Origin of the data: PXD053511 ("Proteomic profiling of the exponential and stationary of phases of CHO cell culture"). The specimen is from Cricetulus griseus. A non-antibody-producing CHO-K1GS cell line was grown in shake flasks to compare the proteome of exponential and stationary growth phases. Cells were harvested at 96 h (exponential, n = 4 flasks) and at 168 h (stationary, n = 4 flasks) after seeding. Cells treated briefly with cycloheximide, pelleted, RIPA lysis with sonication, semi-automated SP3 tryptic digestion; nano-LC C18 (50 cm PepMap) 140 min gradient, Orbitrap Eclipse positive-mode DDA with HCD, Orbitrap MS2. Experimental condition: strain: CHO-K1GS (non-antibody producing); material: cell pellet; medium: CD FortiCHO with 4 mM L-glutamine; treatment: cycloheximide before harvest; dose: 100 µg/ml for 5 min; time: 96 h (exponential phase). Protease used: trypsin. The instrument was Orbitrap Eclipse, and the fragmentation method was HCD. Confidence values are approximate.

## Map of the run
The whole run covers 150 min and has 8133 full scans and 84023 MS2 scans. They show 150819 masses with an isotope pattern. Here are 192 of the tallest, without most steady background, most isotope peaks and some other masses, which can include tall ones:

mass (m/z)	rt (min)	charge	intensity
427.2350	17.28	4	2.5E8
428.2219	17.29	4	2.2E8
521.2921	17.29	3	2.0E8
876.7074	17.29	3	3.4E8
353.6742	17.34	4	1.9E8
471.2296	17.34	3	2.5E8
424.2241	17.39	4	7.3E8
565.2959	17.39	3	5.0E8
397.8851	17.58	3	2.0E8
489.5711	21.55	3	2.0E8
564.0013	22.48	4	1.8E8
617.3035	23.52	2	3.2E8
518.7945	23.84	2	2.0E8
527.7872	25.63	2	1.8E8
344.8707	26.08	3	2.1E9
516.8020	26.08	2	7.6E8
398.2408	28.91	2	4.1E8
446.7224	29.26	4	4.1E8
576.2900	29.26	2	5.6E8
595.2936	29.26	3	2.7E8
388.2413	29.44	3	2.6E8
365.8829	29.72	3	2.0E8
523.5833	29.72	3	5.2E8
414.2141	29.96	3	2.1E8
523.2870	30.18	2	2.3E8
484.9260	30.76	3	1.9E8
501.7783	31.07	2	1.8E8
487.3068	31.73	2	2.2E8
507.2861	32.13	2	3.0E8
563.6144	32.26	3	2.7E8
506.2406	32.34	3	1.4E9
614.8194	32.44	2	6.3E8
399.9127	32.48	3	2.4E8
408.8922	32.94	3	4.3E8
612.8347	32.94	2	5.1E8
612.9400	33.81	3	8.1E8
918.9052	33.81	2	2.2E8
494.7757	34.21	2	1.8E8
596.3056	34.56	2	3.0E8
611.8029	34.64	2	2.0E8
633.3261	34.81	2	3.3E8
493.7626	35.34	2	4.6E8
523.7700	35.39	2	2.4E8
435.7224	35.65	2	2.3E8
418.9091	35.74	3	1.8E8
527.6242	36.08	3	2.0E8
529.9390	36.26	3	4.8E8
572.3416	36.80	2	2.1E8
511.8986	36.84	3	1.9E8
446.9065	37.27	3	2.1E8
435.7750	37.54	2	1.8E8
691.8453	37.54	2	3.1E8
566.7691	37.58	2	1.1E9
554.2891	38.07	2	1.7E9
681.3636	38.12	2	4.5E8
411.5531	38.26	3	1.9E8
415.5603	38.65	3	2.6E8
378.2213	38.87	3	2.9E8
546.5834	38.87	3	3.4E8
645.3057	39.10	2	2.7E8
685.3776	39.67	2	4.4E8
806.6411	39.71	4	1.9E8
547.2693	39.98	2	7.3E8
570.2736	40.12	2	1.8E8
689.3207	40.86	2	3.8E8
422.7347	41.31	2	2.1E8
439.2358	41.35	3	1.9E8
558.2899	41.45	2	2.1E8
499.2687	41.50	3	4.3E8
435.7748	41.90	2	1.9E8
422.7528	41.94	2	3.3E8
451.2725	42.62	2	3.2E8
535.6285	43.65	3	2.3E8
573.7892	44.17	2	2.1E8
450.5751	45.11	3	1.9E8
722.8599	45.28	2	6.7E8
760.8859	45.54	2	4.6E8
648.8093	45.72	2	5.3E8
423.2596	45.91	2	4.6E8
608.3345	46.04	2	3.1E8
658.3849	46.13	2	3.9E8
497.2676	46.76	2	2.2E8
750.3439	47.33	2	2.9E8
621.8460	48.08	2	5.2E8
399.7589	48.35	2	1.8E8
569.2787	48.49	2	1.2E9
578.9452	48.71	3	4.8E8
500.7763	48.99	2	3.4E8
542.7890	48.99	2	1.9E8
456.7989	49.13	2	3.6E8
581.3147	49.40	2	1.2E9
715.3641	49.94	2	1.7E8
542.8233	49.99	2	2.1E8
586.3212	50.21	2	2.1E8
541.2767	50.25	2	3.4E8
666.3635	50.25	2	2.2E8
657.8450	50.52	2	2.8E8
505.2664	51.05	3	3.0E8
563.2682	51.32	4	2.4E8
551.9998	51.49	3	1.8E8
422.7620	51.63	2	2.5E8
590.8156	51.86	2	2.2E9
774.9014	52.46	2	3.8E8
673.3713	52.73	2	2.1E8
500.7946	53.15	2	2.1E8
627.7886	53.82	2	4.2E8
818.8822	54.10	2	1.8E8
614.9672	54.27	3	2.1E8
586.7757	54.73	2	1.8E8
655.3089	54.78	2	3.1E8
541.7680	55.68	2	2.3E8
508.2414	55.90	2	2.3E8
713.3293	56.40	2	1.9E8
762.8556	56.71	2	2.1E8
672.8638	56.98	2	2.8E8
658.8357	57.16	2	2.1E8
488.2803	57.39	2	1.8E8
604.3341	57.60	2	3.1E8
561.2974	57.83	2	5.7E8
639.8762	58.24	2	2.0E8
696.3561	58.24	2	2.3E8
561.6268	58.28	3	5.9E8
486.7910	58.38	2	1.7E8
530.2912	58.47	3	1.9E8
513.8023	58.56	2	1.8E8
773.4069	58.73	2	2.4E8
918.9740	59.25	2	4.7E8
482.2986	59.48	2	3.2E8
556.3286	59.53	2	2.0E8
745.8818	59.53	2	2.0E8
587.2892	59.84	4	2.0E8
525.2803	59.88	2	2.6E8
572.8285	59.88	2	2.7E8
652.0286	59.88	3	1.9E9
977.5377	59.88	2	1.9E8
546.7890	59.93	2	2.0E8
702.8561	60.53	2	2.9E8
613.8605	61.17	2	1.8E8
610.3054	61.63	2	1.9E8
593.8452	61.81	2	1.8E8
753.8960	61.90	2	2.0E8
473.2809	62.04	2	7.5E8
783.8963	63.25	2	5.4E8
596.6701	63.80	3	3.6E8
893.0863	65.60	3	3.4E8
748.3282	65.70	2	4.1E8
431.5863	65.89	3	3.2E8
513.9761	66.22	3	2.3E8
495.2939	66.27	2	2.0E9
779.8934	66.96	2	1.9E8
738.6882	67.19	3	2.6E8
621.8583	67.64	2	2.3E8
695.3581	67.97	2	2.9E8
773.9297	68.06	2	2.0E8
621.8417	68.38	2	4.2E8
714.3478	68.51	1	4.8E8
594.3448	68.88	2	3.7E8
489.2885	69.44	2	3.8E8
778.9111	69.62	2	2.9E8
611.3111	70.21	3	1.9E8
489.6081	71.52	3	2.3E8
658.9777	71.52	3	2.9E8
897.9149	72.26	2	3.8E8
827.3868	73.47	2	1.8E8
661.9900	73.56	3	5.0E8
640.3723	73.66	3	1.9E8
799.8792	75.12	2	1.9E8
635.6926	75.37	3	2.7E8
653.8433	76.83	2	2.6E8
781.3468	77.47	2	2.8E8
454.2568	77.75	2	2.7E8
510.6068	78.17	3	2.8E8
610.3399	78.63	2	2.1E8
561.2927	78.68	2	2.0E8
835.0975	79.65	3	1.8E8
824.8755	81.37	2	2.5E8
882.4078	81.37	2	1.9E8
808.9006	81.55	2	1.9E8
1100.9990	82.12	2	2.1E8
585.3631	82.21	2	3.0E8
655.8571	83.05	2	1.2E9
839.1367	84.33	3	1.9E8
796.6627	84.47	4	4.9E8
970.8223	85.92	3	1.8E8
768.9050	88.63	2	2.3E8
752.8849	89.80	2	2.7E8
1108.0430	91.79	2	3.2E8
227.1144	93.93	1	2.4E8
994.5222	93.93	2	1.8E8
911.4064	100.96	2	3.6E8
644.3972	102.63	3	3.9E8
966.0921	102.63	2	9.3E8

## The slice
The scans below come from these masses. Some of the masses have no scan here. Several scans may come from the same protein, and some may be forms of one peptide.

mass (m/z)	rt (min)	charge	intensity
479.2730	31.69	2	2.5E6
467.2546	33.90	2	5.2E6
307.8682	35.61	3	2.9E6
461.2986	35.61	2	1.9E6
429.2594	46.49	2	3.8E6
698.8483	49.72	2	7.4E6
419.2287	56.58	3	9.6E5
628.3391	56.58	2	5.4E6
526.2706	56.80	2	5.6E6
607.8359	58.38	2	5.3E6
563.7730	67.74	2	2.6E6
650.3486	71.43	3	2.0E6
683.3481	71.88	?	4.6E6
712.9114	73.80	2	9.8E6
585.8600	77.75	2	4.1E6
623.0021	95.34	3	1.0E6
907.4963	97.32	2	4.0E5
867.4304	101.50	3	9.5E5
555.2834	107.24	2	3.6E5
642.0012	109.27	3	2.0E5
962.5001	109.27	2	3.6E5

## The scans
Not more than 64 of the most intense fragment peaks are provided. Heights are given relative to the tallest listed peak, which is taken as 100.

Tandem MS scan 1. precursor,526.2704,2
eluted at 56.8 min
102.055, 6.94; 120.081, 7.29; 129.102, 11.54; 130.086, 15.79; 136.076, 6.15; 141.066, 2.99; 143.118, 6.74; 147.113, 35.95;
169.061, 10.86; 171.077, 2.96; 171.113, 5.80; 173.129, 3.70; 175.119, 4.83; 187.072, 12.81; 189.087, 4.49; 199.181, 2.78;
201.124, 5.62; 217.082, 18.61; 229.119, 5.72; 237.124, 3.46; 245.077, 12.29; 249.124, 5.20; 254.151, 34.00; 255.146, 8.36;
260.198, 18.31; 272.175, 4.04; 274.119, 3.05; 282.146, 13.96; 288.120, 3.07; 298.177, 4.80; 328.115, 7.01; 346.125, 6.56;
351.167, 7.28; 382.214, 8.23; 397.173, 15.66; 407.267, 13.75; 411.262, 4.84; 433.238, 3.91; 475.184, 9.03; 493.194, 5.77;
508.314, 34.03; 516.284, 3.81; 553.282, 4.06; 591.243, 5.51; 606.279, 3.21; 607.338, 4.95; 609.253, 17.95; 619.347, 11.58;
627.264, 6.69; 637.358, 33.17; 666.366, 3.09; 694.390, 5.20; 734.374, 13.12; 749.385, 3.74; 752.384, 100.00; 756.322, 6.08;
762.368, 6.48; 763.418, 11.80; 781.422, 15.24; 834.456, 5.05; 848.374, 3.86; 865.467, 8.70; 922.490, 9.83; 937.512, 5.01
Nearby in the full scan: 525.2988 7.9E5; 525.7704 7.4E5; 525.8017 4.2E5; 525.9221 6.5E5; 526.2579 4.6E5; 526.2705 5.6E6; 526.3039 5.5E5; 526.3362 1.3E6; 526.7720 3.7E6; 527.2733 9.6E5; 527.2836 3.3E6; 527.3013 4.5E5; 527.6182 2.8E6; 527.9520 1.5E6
Best match: EGIDETFIK
Conf.: 99%
Source protein: HEAT repeat-containing protein 1 (Heatr1, A0A8C2MP98)
Peak assignments:
ion	m/z
y6	752.384
y1	147.113
y4	508.314
y5	637.358
y2	260.198
y1-NH3	130.086
b4-H2O	397.173
b3-H2O	282.146
y3	407.267
y6-H2O	734.374
b2	187.072
int(DE)	245.077
y5-H2O	619.347
y1-H2O	129.102
b2-H2O	169.061
y8	922.490
y7	865.467
imm. F	120.081
int(DET-H2O)	328.115
a1	102.055
int(GI-CO)	143.118
b6-H2O	627.264
int(DET)	346.125
int(GI)	171.113
int(DETF)	493.194
int(ID)	229.119
int(ID-CO)	201.124
int(TF)	249.124
y7++	433.238
Probable co-eluting peptide: TDAPLMQFK/2 at m/z 525.77, with b2 217.082, b3 288.120, y4 553.282, y5 666.366, y6 763.418, y7 834.456

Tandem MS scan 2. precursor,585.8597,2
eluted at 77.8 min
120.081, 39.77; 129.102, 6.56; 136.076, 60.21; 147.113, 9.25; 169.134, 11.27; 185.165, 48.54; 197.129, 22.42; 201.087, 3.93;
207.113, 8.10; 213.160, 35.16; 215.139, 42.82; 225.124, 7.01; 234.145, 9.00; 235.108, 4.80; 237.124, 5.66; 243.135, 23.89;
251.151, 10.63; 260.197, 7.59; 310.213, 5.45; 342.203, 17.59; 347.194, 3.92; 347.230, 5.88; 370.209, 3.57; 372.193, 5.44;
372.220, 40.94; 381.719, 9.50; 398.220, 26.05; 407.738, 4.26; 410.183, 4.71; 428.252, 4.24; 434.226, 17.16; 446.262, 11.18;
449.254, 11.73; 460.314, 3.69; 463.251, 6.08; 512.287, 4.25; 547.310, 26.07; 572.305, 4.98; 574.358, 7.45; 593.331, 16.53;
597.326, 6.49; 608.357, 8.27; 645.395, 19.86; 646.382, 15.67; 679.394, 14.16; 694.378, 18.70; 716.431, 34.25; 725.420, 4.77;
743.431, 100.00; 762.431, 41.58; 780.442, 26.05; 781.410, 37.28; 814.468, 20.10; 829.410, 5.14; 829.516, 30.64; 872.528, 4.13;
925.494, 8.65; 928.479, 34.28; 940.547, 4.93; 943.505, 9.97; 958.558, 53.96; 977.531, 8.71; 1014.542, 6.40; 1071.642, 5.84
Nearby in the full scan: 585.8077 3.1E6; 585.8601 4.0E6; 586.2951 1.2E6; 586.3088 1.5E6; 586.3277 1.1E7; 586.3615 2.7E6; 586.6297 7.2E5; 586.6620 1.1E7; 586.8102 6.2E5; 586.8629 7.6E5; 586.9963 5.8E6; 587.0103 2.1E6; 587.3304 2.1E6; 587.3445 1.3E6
Best match: VLELAANILSK
Conf.: 99%
Source protein: HEAT repeat-containing protein 1 (Heatr1, A0A8C2MP98)
Peak assignments:
ion	m/z
y9	958.558
a2	185.165
b2	213.160
y7	716.431
y8	829.516
y6	645.395
b7-NH3	694.378
b3	342.203
y1	147.113
y2	234.145
y5	574.358
y1-H2O	129.102
y3	347.230
y10	1071.642
y9-H2O	940.547
int(NILS)	428.252
y4	460.314
int(LAAN)	370.209
Probable co-eluting peptide: IHFPLATYAPVISAEK/3 at m/z 586.33, with b2 251.151, y3 347.194, b3 398.220, y4 434.226, y5 547.310, b5 608.357, y6 646.382, b6 679.394, y7 743.431, b7 780.442, y8 814.468, b8 943.505, y9 977.531, b9 1014.542

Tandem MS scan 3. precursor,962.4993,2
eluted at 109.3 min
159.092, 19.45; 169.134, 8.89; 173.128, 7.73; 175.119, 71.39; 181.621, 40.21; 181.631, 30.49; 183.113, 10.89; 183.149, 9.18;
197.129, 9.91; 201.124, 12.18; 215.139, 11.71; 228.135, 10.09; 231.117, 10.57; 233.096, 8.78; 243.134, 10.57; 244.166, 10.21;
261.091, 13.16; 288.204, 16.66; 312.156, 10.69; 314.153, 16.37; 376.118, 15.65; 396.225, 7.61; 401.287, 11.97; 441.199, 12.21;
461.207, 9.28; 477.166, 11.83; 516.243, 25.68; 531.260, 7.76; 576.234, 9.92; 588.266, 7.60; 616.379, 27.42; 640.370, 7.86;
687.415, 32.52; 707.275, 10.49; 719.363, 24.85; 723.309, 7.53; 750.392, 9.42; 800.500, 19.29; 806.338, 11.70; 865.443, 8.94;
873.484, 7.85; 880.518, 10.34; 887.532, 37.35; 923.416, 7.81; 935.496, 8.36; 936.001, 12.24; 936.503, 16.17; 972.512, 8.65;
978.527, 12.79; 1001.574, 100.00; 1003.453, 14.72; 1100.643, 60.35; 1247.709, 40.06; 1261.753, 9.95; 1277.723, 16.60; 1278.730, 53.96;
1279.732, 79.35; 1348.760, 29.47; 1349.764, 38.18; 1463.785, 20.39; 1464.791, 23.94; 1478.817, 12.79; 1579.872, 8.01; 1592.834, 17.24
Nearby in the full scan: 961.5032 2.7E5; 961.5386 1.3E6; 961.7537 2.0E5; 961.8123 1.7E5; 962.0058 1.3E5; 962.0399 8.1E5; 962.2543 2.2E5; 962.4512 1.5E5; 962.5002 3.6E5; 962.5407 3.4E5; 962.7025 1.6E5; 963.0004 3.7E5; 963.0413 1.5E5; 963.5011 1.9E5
Best match: VTMEDTFVNSLASQLIR
Conf.: 99%
Source protein: HEAT repeat-containing protein 1 (Heatr1, A0A8C2MP98)
Peak assignments:
ion	m/z
y9	1001.574
y1	175.119
y10	1100.643
y11	1247.709
y12 iso1	1349.764
y8	887.532
y6	687.415
y12	1348.760
y5	616.379
y13 iso1	1464.791
y13	1463.785
y7	800.500
y14	1592.834
y2	288.204
b3-H2O	314.153
int(MED)	376.118
int(ME)	261.091
b2	201.124
y3	401.287
int(TMED)	477.166
b7-H2O	806.338
b2-H2O	183.113
b5	576.234
b4	461.207
int(TM)	233.096
b8	923.416
a2	173.128

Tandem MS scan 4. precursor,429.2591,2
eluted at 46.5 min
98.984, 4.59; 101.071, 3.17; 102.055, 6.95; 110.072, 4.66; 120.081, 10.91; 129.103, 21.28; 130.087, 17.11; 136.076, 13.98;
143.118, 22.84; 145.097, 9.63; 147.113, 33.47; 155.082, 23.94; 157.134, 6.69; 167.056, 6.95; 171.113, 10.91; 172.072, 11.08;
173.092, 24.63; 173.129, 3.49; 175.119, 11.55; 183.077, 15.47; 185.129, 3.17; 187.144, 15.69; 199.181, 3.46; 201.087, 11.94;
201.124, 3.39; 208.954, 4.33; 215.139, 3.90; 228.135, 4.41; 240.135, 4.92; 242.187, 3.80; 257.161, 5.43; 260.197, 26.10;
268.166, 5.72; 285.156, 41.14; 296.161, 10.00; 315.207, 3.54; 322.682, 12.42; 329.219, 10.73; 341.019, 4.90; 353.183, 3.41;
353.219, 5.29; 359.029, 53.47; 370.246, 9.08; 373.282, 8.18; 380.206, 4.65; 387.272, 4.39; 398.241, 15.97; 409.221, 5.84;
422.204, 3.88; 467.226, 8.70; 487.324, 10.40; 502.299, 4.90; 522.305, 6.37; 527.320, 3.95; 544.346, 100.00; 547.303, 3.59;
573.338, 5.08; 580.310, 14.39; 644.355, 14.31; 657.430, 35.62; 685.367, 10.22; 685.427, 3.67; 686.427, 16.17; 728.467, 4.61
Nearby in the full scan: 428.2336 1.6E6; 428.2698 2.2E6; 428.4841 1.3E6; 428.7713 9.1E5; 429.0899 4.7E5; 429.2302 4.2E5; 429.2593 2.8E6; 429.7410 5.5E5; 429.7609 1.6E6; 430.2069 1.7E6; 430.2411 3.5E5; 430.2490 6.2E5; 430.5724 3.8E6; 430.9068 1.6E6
Best match: EALGNIIK
Conf.: 99%
Source protein: HEAT repeat-containing protein 1 (Heatr1, A0A8C2MP98)
Peak assignments:
ion	m/z
y5	544.346
int(LGN)	285.156
y6	657.430
y1	147.113
y2	260.197
a2	173.092
int(LG-CO)	143.118
y1-H2O	129.103
y1-NH3	130.087
int(LGNI)	398.241
b2-H2O	183.077
b6-H2O	580.310
b2	201.087
int(GN)	172.072
int(LG)	171.113
y6++	329.219
y4	487.324
b3-H2O	296.161
b5-H2O	467.226
y3	373.282
a1	102.055
int(AL-CO)	157.134
y7	728.467
int(NI)	228.135
y5-NH3	527.320
y2-H2O	242.187
b4-H2O	353.183
int(AL)	185.129

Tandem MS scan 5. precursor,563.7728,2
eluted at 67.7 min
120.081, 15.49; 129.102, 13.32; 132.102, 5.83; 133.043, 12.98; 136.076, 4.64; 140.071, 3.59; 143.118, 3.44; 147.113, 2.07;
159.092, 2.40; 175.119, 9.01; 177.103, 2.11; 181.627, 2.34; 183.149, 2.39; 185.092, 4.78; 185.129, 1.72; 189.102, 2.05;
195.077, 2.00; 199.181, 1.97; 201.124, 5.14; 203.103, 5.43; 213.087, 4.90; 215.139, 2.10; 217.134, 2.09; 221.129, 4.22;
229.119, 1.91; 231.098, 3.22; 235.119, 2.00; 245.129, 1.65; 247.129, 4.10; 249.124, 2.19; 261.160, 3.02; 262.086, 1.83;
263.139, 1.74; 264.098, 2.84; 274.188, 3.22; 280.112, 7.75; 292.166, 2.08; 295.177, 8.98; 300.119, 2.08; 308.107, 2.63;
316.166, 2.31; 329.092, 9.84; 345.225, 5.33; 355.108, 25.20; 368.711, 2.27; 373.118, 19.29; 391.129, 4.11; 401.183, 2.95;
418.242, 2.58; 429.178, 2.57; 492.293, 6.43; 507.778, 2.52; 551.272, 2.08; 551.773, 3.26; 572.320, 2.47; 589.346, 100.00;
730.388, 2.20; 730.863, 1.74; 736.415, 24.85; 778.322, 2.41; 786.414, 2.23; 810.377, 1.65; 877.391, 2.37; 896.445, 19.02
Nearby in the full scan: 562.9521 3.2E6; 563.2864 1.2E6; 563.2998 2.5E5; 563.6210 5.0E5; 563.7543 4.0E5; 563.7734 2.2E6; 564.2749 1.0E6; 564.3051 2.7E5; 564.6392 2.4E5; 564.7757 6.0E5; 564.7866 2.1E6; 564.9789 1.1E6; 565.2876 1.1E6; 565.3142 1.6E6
Best match: ETC[Carbamidomethyl]FPFAVR
Conf.: 99%
Source protein: HEAT repeat-containing protein 1 (Heatr1, A0A8C2MP98)
Peak assignments:
ion	m/z
y5	589.346
y6	736.415
b3-H2O	373.118
y7	896.445
imm. F	120.081
imm. C(cam)	133.043
y1	175.119
y5++	295.177
int(C[Carbamidomethyl]F-CO)	280.112
y4	492.293
a2	203.103
y3	345.225
b2-H2O	213.087
b3	391.129
y2	274.188
b2	231.098
int(C[Carbamidomethyl]F)	308.107
y5-NH3	572.320
int(PFA)	316.166
y6++	368.711
int(FP-CO)	217.134
int(TC[Carbamidomethyl])	262.086
int(FP)	245.129

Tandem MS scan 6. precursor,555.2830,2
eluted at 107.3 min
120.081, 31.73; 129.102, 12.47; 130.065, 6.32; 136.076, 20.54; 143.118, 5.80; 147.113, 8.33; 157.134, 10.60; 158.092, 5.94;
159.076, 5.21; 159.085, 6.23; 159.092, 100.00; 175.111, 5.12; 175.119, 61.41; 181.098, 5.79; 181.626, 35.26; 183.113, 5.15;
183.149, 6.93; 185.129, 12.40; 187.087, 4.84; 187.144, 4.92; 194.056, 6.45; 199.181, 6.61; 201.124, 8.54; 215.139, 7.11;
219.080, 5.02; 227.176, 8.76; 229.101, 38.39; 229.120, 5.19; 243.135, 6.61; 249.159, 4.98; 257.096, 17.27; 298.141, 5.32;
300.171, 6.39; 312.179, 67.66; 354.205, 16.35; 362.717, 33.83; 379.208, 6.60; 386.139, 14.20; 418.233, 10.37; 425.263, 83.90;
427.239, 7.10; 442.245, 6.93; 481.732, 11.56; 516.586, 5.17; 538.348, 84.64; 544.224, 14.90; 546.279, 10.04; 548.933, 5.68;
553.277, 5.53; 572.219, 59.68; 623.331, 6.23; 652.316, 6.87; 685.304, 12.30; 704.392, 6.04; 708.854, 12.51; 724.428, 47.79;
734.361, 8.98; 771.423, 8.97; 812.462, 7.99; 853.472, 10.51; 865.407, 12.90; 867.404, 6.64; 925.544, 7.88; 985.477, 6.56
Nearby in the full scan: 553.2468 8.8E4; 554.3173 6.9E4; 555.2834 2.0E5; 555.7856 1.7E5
Best match: C[Pyro-carbamidomethyl]LEWLIHR
Conf.: 75%
Source protein: HEAT repeat-containing protein 1 (Heatr1, A0A8C2MP98), if the peptide is right
Peak assignments:
ion	m/z
imm. W	159.092
y4	538.348
y3	425.263
y2	312.179
y1	175.119
b4	572.219
y5	724.428
a2	229.101
y5++	362.717
b2	257.096
y5-NH3++	354.205
a4	544.224
b3	386.139
b5	685.304
y6	853.472
y6-H2O++	418.233
parent-H2O++	546.279
int(LI)	227.176
int(LE-CO)	215.139
y6++	427.239
int(LI-CO)	199.181
int(LE)	243.135
int(WL)	300.171
y1-NH3	158.092

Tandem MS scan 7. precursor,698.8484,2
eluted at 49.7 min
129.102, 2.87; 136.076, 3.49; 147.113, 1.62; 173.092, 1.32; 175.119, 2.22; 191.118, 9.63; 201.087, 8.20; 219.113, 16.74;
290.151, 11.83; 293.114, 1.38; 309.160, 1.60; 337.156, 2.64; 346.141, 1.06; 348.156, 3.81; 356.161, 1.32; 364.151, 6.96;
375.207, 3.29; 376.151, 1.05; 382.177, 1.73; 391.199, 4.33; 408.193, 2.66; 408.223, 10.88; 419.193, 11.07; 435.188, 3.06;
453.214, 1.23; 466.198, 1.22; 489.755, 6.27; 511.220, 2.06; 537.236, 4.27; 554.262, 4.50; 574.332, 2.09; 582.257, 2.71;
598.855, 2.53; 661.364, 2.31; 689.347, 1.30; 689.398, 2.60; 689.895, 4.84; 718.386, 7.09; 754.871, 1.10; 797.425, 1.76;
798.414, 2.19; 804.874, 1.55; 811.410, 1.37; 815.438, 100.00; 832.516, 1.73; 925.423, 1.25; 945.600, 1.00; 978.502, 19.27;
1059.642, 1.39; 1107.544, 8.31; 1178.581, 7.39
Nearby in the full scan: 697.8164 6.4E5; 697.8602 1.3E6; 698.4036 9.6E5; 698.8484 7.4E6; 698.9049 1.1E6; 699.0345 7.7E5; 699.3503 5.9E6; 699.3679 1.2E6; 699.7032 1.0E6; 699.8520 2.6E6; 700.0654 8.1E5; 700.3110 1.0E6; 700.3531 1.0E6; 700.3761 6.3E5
Best match: AFAEYPGSSAQLR
Conf.: 99%
Source protein: HEAT repeat-containing protein 1 (Heatr1, A0A8C2MP98)
Peak assignments:
ion	m/z
y8	815.438
y9	978.502
b2	219.113
b3	290.151
b4	419.193
y8++	408.223
a2	191.118
y10	1107.544
int(AE)	201.087
y11	1178.581
y7	718.386
int(AEY)	364.151
y9++	489.755
a5	554.262
a4	391.199
int(FAE)	348.156
imm. Y	136.076
b5	582.257
y6	661.364
y1	175.119
y8-NH3	798.414
y5	574.332
int(FAEY)	511.220
y8-H2O	797.425
int(EY)	293.114
int(AE-CO)	173.092
int(AEY-H2O)	346.141

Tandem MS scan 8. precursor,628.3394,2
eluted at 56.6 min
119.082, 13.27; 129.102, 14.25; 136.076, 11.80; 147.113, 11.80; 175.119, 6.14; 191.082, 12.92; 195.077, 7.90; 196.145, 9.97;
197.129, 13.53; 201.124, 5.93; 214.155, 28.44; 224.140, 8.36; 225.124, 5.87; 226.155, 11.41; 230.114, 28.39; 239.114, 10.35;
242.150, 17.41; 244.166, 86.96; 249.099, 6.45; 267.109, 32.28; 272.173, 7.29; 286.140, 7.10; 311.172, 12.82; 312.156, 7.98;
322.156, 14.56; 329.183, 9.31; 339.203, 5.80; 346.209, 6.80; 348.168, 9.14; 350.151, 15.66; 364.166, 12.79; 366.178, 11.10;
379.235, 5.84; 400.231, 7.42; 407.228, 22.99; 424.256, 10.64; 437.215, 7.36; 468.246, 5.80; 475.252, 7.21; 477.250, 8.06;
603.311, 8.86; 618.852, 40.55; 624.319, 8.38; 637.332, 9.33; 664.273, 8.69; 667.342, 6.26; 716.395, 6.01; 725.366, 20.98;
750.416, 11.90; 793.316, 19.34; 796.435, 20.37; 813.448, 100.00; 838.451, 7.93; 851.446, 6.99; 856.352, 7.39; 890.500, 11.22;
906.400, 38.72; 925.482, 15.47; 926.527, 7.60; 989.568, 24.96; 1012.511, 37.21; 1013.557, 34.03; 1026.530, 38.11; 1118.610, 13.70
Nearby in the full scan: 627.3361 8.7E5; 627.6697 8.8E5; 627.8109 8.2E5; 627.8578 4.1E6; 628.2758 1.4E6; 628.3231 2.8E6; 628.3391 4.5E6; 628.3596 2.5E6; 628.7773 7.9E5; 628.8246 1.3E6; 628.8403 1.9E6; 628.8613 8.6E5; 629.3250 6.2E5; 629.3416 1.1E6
Best match: HEVASLLFDPK
Conf.: 99%
Source protein: HEAT repeat-containing protein 1 (Heatr1, A0A8C2MP98)
Peak assignments:
ion	m/z
y2	244.166
b9	1012.511
b2	267.109
y9	989.568
y1-H2O	129.102
y10	1118.610
b7	750.416
y1	147.113
y2-H2O	226.155
y8	890.500
b3	366.178
a2	239.114
b6	637.332
b3-H2O	348.168
b4	437.215
b2-H2O	249.099
Probable co-eluting peptide: QLSLPLQEAQK/2 at m/z 627.86, with b2 242.150, b3 329.183, y3 346.209, y4 475.252, y5 603.311, y6 716.395, y7 813.448, y8 926.527

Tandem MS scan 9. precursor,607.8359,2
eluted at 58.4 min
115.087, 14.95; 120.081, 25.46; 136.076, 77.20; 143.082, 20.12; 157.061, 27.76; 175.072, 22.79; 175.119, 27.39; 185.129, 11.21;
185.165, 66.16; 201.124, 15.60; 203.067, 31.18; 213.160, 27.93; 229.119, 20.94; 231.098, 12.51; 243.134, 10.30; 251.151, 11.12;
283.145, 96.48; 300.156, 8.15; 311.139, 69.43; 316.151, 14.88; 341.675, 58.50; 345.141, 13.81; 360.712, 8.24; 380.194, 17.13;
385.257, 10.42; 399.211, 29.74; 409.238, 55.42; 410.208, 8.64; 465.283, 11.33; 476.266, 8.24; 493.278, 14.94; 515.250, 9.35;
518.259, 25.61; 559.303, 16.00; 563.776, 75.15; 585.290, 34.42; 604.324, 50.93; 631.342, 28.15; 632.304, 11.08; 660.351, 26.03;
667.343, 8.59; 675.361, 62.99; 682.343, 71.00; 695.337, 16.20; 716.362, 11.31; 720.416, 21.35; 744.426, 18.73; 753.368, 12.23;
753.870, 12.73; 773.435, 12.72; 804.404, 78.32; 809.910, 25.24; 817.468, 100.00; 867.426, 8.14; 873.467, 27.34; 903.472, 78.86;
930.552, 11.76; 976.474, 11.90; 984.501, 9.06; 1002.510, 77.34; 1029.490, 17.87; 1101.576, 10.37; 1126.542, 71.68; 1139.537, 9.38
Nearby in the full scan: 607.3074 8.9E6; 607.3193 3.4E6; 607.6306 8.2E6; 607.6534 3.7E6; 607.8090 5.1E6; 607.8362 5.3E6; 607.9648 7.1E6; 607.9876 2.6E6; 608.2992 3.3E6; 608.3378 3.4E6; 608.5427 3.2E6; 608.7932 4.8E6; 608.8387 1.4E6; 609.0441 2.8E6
Best match: LVEELINAGEK
Conf.: 99%
Source protein: HEAT repeat-containing protein 1 (Heatr1, A0A8C2MP98)
Peak assignments:
ion	m/z
y9	1002.510
a2	185.165
y6	631.342
b2	213.160
y8	873.467
y5	518.259
y7	744.426
y3-NH3	316.151
y10	1101.576
y9-H2O	984.501
Probable co-eluting peptide: YFVEAGAMAVR/2 at m/z 607.31, with y1 175.119, b2 311.139, b3 410.208, y4 476.266, y6 604.324, y7 675.361, y8 804.404, y9 903.472

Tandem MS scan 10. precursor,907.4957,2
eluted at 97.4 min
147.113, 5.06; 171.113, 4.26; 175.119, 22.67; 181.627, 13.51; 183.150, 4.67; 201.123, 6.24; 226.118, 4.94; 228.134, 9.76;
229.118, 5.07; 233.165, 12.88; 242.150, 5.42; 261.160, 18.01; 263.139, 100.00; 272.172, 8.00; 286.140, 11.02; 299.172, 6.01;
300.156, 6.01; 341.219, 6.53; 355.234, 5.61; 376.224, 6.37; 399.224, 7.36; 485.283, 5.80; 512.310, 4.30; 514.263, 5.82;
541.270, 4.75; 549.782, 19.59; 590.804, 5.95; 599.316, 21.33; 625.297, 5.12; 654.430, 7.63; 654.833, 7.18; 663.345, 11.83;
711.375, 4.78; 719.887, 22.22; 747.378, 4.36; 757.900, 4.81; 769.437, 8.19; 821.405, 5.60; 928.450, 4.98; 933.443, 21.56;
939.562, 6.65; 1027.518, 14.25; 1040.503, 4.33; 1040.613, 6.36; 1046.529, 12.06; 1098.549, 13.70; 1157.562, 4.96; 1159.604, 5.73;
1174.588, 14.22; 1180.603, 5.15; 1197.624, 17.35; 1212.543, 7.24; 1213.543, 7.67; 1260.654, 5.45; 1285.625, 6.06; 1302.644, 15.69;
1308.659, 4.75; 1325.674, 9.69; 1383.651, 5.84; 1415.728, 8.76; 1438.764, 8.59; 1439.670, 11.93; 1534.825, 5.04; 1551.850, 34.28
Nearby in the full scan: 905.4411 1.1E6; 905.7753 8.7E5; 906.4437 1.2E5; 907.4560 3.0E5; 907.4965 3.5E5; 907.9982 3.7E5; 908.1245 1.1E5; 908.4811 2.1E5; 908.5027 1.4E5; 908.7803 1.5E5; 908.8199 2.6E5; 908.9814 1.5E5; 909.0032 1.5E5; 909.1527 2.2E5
Best match: KNDQLSNQVAVQLLPF
Conf.: 99%
Source protein: HEAT repeat-containing protein 1 (Heatr1, A0A8C2MP98)
Peak assignments:
ion	m/z
y2	263.139
b14	1551.850
b13++	719.887
b5	599.316
b10++	549.782
b11	1197.624
b9	1027.518
b10	1098.549
b12++	663.345
int(QV)	228.134
b12	1325.674
b13	1438.764
b12-NH3++	654.833
int(VQL)	341.219
y3	376.224
int(LS)	201.123
int(QVA)	299.172
b11-NH3++	590.804
b9++	514.263
int(QLL)	355.234
int(QL)	242.150
b11-NH3	1180.603
b14-NH3	1534.825
b8	928.450
b2-NH3	226.118
b13-NH3++	711.375
b12-NH3	1308.659
b10-NH3++	541.270
int(VA)	171.113

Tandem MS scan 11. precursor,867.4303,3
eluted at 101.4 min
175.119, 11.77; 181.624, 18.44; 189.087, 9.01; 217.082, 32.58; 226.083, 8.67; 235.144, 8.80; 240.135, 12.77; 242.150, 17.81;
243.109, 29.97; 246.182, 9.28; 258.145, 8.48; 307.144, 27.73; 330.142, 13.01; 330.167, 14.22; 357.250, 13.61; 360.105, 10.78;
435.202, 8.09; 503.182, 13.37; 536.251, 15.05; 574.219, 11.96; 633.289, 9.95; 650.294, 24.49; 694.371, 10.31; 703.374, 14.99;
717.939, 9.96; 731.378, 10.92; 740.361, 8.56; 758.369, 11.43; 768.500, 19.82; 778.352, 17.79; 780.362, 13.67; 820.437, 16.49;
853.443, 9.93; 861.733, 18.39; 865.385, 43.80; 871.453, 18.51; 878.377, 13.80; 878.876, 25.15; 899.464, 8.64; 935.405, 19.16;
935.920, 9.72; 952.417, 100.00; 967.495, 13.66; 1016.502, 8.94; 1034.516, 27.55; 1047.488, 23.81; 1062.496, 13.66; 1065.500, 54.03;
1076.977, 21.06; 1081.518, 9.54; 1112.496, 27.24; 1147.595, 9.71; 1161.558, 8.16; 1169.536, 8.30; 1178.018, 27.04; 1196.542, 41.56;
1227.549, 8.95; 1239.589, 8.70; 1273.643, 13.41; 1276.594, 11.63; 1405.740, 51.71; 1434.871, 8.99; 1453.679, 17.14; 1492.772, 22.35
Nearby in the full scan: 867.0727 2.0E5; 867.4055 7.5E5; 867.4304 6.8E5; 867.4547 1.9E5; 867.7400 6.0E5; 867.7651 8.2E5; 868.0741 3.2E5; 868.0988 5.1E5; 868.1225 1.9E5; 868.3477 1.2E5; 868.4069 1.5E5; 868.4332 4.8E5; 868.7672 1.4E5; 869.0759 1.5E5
Best match: SELQTQALYIGSLMLSSQNTQC[Carbamidomethyl]K
Conf.: 99%
Source protein: HEAT repeat-containing protein 1 (Heatr1, A0A8C2MP98)
Peak assignments:
ion	m/z
y8	952.417
y9	1065.500
y7	865.385
y10	1196.542
b2	217.082
int(QN)	243.109
y2	307.144
b9	1034.516
y5	650.294
y9-H2O	1047.488
b8	871.453
int(LQ)	242.150
y6	778.352
y13	1453.679
y4	536.251
b3	330.167
b12-H2O	1273.643
int(SQN)	330.142
int(IGS-H2O)	240.135
b7	758.369
b8-H2O	853.443
b10	1147.595
a2	189.087
b9-H2O	1016.502
b7-H2O	740.361
int(IGS)	258.145
y3	435.202

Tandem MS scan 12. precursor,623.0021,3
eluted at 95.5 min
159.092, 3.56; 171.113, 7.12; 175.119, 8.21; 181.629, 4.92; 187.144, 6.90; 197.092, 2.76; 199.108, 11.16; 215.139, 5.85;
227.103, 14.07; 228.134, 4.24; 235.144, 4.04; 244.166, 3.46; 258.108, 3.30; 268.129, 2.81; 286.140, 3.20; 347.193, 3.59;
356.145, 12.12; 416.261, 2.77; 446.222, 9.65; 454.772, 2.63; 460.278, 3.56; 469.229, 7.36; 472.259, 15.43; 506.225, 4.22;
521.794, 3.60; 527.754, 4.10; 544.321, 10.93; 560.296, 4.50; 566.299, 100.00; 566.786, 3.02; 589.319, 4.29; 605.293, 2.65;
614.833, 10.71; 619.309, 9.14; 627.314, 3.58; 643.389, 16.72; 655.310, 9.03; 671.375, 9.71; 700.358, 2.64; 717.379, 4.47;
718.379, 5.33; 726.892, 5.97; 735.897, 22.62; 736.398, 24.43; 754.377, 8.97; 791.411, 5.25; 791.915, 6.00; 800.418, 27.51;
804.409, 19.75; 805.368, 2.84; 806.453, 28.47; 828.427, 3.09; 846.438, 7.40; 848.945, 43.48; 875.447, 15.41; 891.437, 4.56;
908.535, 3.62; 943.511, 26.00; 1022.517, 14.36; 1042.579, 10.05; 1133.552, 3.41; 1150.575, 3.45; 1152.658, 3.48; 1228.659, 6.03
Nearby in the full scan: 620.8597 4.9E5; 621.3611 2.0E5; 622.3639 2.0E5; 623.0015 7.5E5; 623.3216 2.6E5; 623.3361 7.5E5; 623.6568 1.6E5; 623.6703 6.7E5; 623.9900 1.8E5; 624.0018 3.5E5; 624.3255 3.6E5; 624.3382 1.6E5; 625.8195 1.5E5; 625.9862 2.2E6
Best match: GLPEELWVHYVQQLR
Conf.: 99%
Source protein: HEAT repeat-containing protein 1 (Heatr1, A0A8C2MP98)
Peak assignments:
ion	m/z
y13+++	566.299
y13++	848.945
y6	806.453
y12++	800.418
y7	943.511
y11++ iso1	736.398
y11++	735.897
y5	643.389
y7++	472.259
int(PE)	227.103
int(PEE)	356.145
int(PE-CO)	199.108
y4	544.321
y9++	614.833
y8	1042.579
y10++	671.375
int(PEELW)	655.310
int(PEELWV)	754.377
y1	175.119
int(LPEE)	469.229
b2	171.113
y9	1228.659
y12-H2O++ iso1	791.915
y11-H2O++	726.892
y12-H2O++	791.411
int(VQ)	228.134
y8++	521.794
imm. W	159.092
y3	416.261
Probable co-eluting peptide: ITGEAFVQFASQELAEK/3 at m/z 623.32, with b2 215.139, y3 347.193, y4 460.278, y5 589.319, b6 619.309, y6 717.379, b7 718.379, y7 804.409, b8 846.438, y8 875.447, y9 1022.517, y10 1150.575

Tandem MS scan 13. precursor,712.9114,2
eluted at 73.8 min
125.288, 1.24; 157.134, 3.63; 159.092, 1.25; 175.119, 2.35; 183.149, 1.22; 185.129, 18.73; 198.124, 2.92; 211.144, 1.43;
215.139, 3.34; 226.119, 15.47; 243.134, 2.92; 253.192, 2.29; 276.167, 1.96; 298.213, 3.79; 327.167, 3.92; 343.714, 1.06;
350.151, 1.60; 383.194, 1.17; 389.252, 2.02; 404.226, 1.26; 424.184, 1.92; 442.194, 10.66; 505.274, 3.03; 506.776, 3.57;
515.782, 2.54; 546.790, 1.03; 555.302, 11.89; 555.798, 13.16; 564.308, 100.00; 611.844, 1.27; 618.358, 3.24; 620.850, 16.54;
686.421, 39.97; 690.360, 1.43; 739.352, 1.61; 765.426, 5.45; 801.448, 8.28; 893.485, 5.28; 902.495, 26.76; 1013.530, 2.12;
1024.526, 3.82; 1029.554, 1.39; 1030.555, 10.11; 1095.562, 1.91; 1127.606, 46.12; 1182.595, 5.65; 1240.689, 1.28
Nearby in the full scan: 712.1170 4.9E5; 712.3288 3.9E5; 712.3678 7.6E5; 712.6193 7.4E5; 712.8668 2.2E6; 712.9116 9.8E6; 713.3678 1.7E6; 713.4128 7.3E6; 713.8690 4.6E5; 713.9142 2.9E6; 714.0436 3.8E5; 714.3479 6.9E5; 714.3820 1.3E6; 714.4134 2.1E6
Best match: LALPQTDPSLLTR
Conf.: 99%
Source protein: HEAT repeat-containing protein 1 (Heatr1, A0A8C2MP98)
Peak assignments:
ion	m/z
y10++	564.308
y10	1127.606
y6	686.421
y8	902.495
b2	185.129
y11++	620.850
int(PQ)	226.119
y10-NH3++	555.798
y10-H2O++	555.302
int(PQTD)	442.194
y9	1030.555
y7	801.448
int(PQT)	327.167
b3	298.213
a2	157.134
y9-H2O++	506.776
int(LT)	215.139
int(PQ-CO)	198.124
y9++	515.782
y1	175.119
y9-NH3	1013.530
y3	389.252
y2	276.167
int(LP)	211.144
y11	1240.689
y11-H2O++	611.844
int(LP-CO)	183.149
y6++	343.714
Probable co-eluting peptide: LESAMQFLTTQR/2 at m/z 712.87, with b2 243.134, y3 404.226, y4 505.274, y5 618.358, y6 765.426, y7 893.485, y8 1024.526, y9 1095.562, y10 1182.595

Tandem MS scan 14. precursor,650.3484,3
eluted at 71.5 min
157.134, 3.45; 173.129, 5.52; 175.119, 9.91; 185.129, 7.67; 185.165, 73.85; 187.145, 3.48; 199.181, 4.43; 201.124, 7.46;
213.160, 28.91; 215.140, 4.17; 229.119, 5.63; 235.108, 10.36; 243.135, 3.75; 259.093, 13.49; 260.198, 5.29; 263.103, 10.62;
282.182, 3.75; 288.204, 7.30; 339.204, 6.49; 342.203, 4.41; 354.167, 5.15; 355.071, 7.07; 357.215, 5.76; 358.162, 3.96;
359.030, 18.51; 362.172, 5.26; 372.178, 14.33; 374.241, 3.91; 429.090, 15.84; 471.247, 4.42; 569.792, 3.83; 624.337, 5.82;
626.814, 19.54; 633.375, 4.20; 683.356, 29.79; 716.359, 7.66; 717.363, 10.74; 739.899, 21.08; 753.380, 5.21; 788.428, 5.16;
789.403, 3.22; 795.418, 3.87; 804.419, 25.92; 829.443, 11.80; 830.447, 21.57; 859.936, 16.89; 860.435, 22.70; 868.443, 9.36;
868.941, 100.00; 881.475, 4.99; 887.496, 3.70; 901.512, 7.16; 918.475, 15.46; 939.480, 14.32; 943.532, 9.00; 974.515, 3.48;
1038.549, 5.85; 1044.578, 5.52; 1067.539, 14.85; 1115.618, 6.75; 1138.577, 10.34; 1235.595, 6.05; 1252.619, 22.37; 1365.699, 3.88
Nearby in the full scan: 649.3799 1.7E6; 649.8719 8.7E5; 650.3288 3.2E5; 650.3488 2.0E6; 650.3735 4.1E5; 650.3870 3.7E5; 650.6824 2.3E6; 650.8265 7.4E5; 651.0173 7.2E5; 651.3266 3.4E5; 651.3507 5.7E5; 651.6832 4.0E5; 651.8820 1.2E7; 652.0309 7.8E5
Relative to scan 9, the neutral mass is about 734.37 Da heavier. The peaks in common include scan 9's b2. Moved by the same mass: that scan's y5 to 1252.619 (y11 here), y6 to 1365.699 (y12 here).
Best match: LVEELINAGEKESYNLK
Conf.: 99%
Source protein: HEAT repeat-containing protein 1 (Heatr1, A0A8C2MP98)
Peak assignments:
ion	m/z
y15++	868.941
a2	185.165
y12++	683.356
b2	213.160
y14++	804.419
y15-NH3++	860.435
y11	1252.619
y13++	739.899
y11++	626.814
y15-H2O++	859.936
y16++	918.475
y9	1067.539
int(EEL)	372.178
int(EE)	259.093
y10	1138.577
int(VE-CO)	201.124
y11-NH3	1235.595
y5	624.337
y3-NH3	357.215
int(VE)	229.119
y2	260.198
y6	753.380
int(EEL-H2O)	354.167
y7	881.475
b4	471.247
b3	342.203
int(EL-CO)	215.140
int(VEE)	358.162
y3	374.241
y12	1365.699
y14-H2O++	795.418
y10++	569.792
int(EL)	243.135
Probable co-eluting peptide: DFVASIDATYAK/2 at m/z 650.83, with b2 263.103, b3 362.172, y8 868.443, y9 939.480, y10 1038.549

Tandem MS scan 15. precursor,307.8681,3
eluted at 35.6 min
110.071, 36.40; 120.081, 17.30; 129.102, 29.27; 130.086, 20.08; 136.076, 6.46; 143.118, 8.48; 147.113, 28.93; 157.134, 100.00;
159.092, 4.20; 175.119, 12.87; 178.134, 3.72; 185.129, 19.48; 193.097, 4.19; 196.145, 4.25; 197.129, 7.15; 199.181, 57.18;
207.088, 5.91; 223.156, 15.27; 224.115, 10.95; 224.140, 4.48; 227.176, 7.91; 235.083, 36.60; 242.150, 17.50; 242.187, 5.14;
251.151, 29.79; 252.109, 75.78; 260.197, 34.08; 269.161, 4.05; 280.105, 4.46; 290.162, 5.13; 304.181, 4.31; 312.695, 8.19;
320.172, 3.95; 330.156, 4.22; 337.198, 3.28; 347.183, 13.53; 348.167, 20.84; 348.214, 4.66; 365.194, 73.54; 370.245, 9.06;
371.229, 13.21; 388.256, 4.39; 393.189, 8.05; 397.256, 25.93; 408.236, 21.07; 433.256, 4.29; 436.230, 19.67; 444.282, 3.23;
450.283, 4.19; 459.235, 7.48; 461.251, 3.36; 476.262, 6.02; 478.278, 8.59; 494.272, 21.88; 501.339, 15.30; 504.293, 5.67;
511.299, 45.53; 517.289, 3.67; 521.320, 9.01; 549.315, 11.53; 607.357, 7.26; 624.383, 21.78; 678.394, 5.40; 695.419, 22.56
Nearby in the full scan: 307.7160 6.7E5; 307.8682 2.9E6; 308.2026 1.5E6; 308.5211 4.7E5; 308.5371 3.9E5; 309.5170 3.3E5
Best match: LLAINHLK
Conf.: 99%
Source protein: HEAT repeat-containing protein 1 (Heatr1, A0A8C2MP98)
Peak assignments:
ion	m/z
int(INH)	365.194
a2	199.181
y4	511.299
imm. H	110.071
y2	260.197
y1-H2O	129.102
y1	147.113
y3	397.256
y6	695.419
y4-NH3	494.272
y5	624.383
y1-NH3	130.086
int(AINH)	436.230
int(INHL)	478.278
y5++	312.695
b2	227.176
y5-NH3	607.357
y6-NH3	678.394
y2-H2O	242.187
y6++	348.214
y5-NH3++	304.181

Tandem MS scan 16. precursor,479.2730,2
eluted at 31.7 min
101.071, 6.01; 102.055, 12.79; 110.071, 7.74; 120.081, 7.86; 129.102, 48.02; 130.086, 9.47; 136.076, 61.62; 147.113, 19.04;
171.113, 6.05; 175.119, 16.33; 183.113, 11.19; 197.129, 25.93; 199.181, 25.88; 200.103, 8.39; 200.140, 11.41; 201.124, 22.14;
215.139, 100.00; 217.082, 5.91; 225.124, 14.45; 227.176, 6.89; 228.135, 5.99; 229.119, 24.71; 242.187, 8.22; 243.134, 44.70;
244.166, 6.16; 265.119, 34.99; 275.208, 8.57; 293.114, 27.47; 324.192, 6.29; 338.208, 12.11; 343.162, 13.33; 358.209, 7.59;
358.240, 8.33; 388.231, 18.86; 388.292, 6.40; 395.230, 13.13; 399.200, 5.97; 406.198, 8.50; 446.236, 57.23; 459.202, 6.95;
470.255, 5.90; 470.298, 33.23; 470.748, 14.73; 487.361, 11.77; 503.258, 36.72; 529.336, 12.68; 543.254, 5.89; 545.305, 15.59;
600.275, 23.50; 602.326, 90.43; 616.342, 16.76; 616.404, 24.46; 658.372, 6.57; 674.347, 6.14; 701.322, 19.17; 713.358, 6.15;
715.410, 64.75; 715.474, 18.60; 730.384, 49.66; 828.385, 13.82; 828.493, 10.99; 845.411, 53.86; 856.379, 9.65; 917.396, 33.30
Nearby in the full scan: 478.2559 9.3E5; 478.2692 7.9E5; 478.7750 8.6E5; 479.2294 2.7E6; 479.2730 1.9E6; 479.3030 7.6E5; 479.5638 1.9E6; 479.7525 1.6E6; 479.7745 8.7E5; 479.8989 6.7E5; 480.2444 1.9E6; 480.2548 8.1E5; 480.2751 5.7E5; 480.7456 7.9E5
Best match: EIIGVGNQK
Conf.: 99%
Source protein: HEAT repeat-containing protein 1 (Heatr1, A0A8C2MP98)
Peak assignments:
ion	m/z
a2	215.139
y6	602.326
y7	715.410
y4	446.236
y1-H2O	129.102
b2	243.134
y1	147.113
y5	545.305
b2-H2O	225.124
b4-H2O	395.230
a1	102.055
b3-H2O	338.208
y8	828.493
y1-NH3	130.086
y7++	358.209
imm. Q	101.071
int(VGNQ)	399.200
Probable co-eluting peptide: IDNLDVNR/2 at m/z 479.75, with y1 175.119, b2 229.119, b3 343.162, y3 388.231, y4 503.258, y5 616.342, y6 730.384, y7 845.411

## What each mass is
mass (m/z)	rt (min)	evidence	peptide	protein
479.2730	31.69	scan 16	EIIGVGNQK	Heatr1
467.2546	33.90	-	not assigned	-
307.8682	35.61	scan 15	LLAINHLK	Heatr1
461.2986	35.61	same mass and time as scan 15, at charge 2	LLAINHLK	Heatr1
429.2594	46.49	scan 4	EALGNIIK	Heatr1
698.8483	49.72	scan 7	AFAEYPGSSAQLR	Heatr1
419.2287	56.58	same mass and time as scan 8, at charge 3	HEVASLLFDPK	Heatr1
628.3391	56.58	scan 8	HEVASLLFDPK	Heatr1
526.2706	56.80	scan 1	EGIDETFIK	Heatr1
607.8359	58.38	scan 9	LVEELINAGEK	Heatr1
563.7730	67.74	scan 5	ETC[Carbamidomethyl]FPFAVR	Heatr1
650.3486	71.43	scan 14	LVEELINAGEKESYNLK	Heatr1
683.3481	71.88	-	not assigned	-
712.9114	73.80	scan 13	LALPQTDPSLLTR	Heatr1
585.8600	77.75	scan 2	VLELAANILSK	Heatr1
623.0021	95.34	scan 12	GLPEELWVHYVQQLR	Heatr1
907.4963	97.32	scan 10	KNDQLSNQVAVQLLPF	Heatr1
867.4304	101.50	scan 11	SELQTQALYIGSLMLSSQNTQC[Carbamidomethyl]K	Heatr1
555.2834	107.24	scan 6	C[Pyro-carbamidomethyl]LEWLIHR (uncertain)	Heatr1, if the peptide is right
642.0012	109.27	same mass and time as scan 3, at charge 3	VTMEDTFVNSLASQLIR	Heatr1
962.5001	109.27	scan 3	VTMEDTFVNSLASQLIR	Heatr1

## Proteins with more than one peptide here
- Scans 1, 2, 3, 4, 5, 7, 8, 9, 10, 11, 12, 13, 14, 15 and 16: 15 peptides of HEAT repeat-containing protein 1 (Heatr1, A0A8C2MP98). These scans cover residues 11-34, 202-214, 272-288, 496-503, 511-519, 575-585, 591-606, 642-649, 655-663, 683-699, 720-728, 762-776 and 887-909 of its 2143 residues. Scan 6 may belong here too.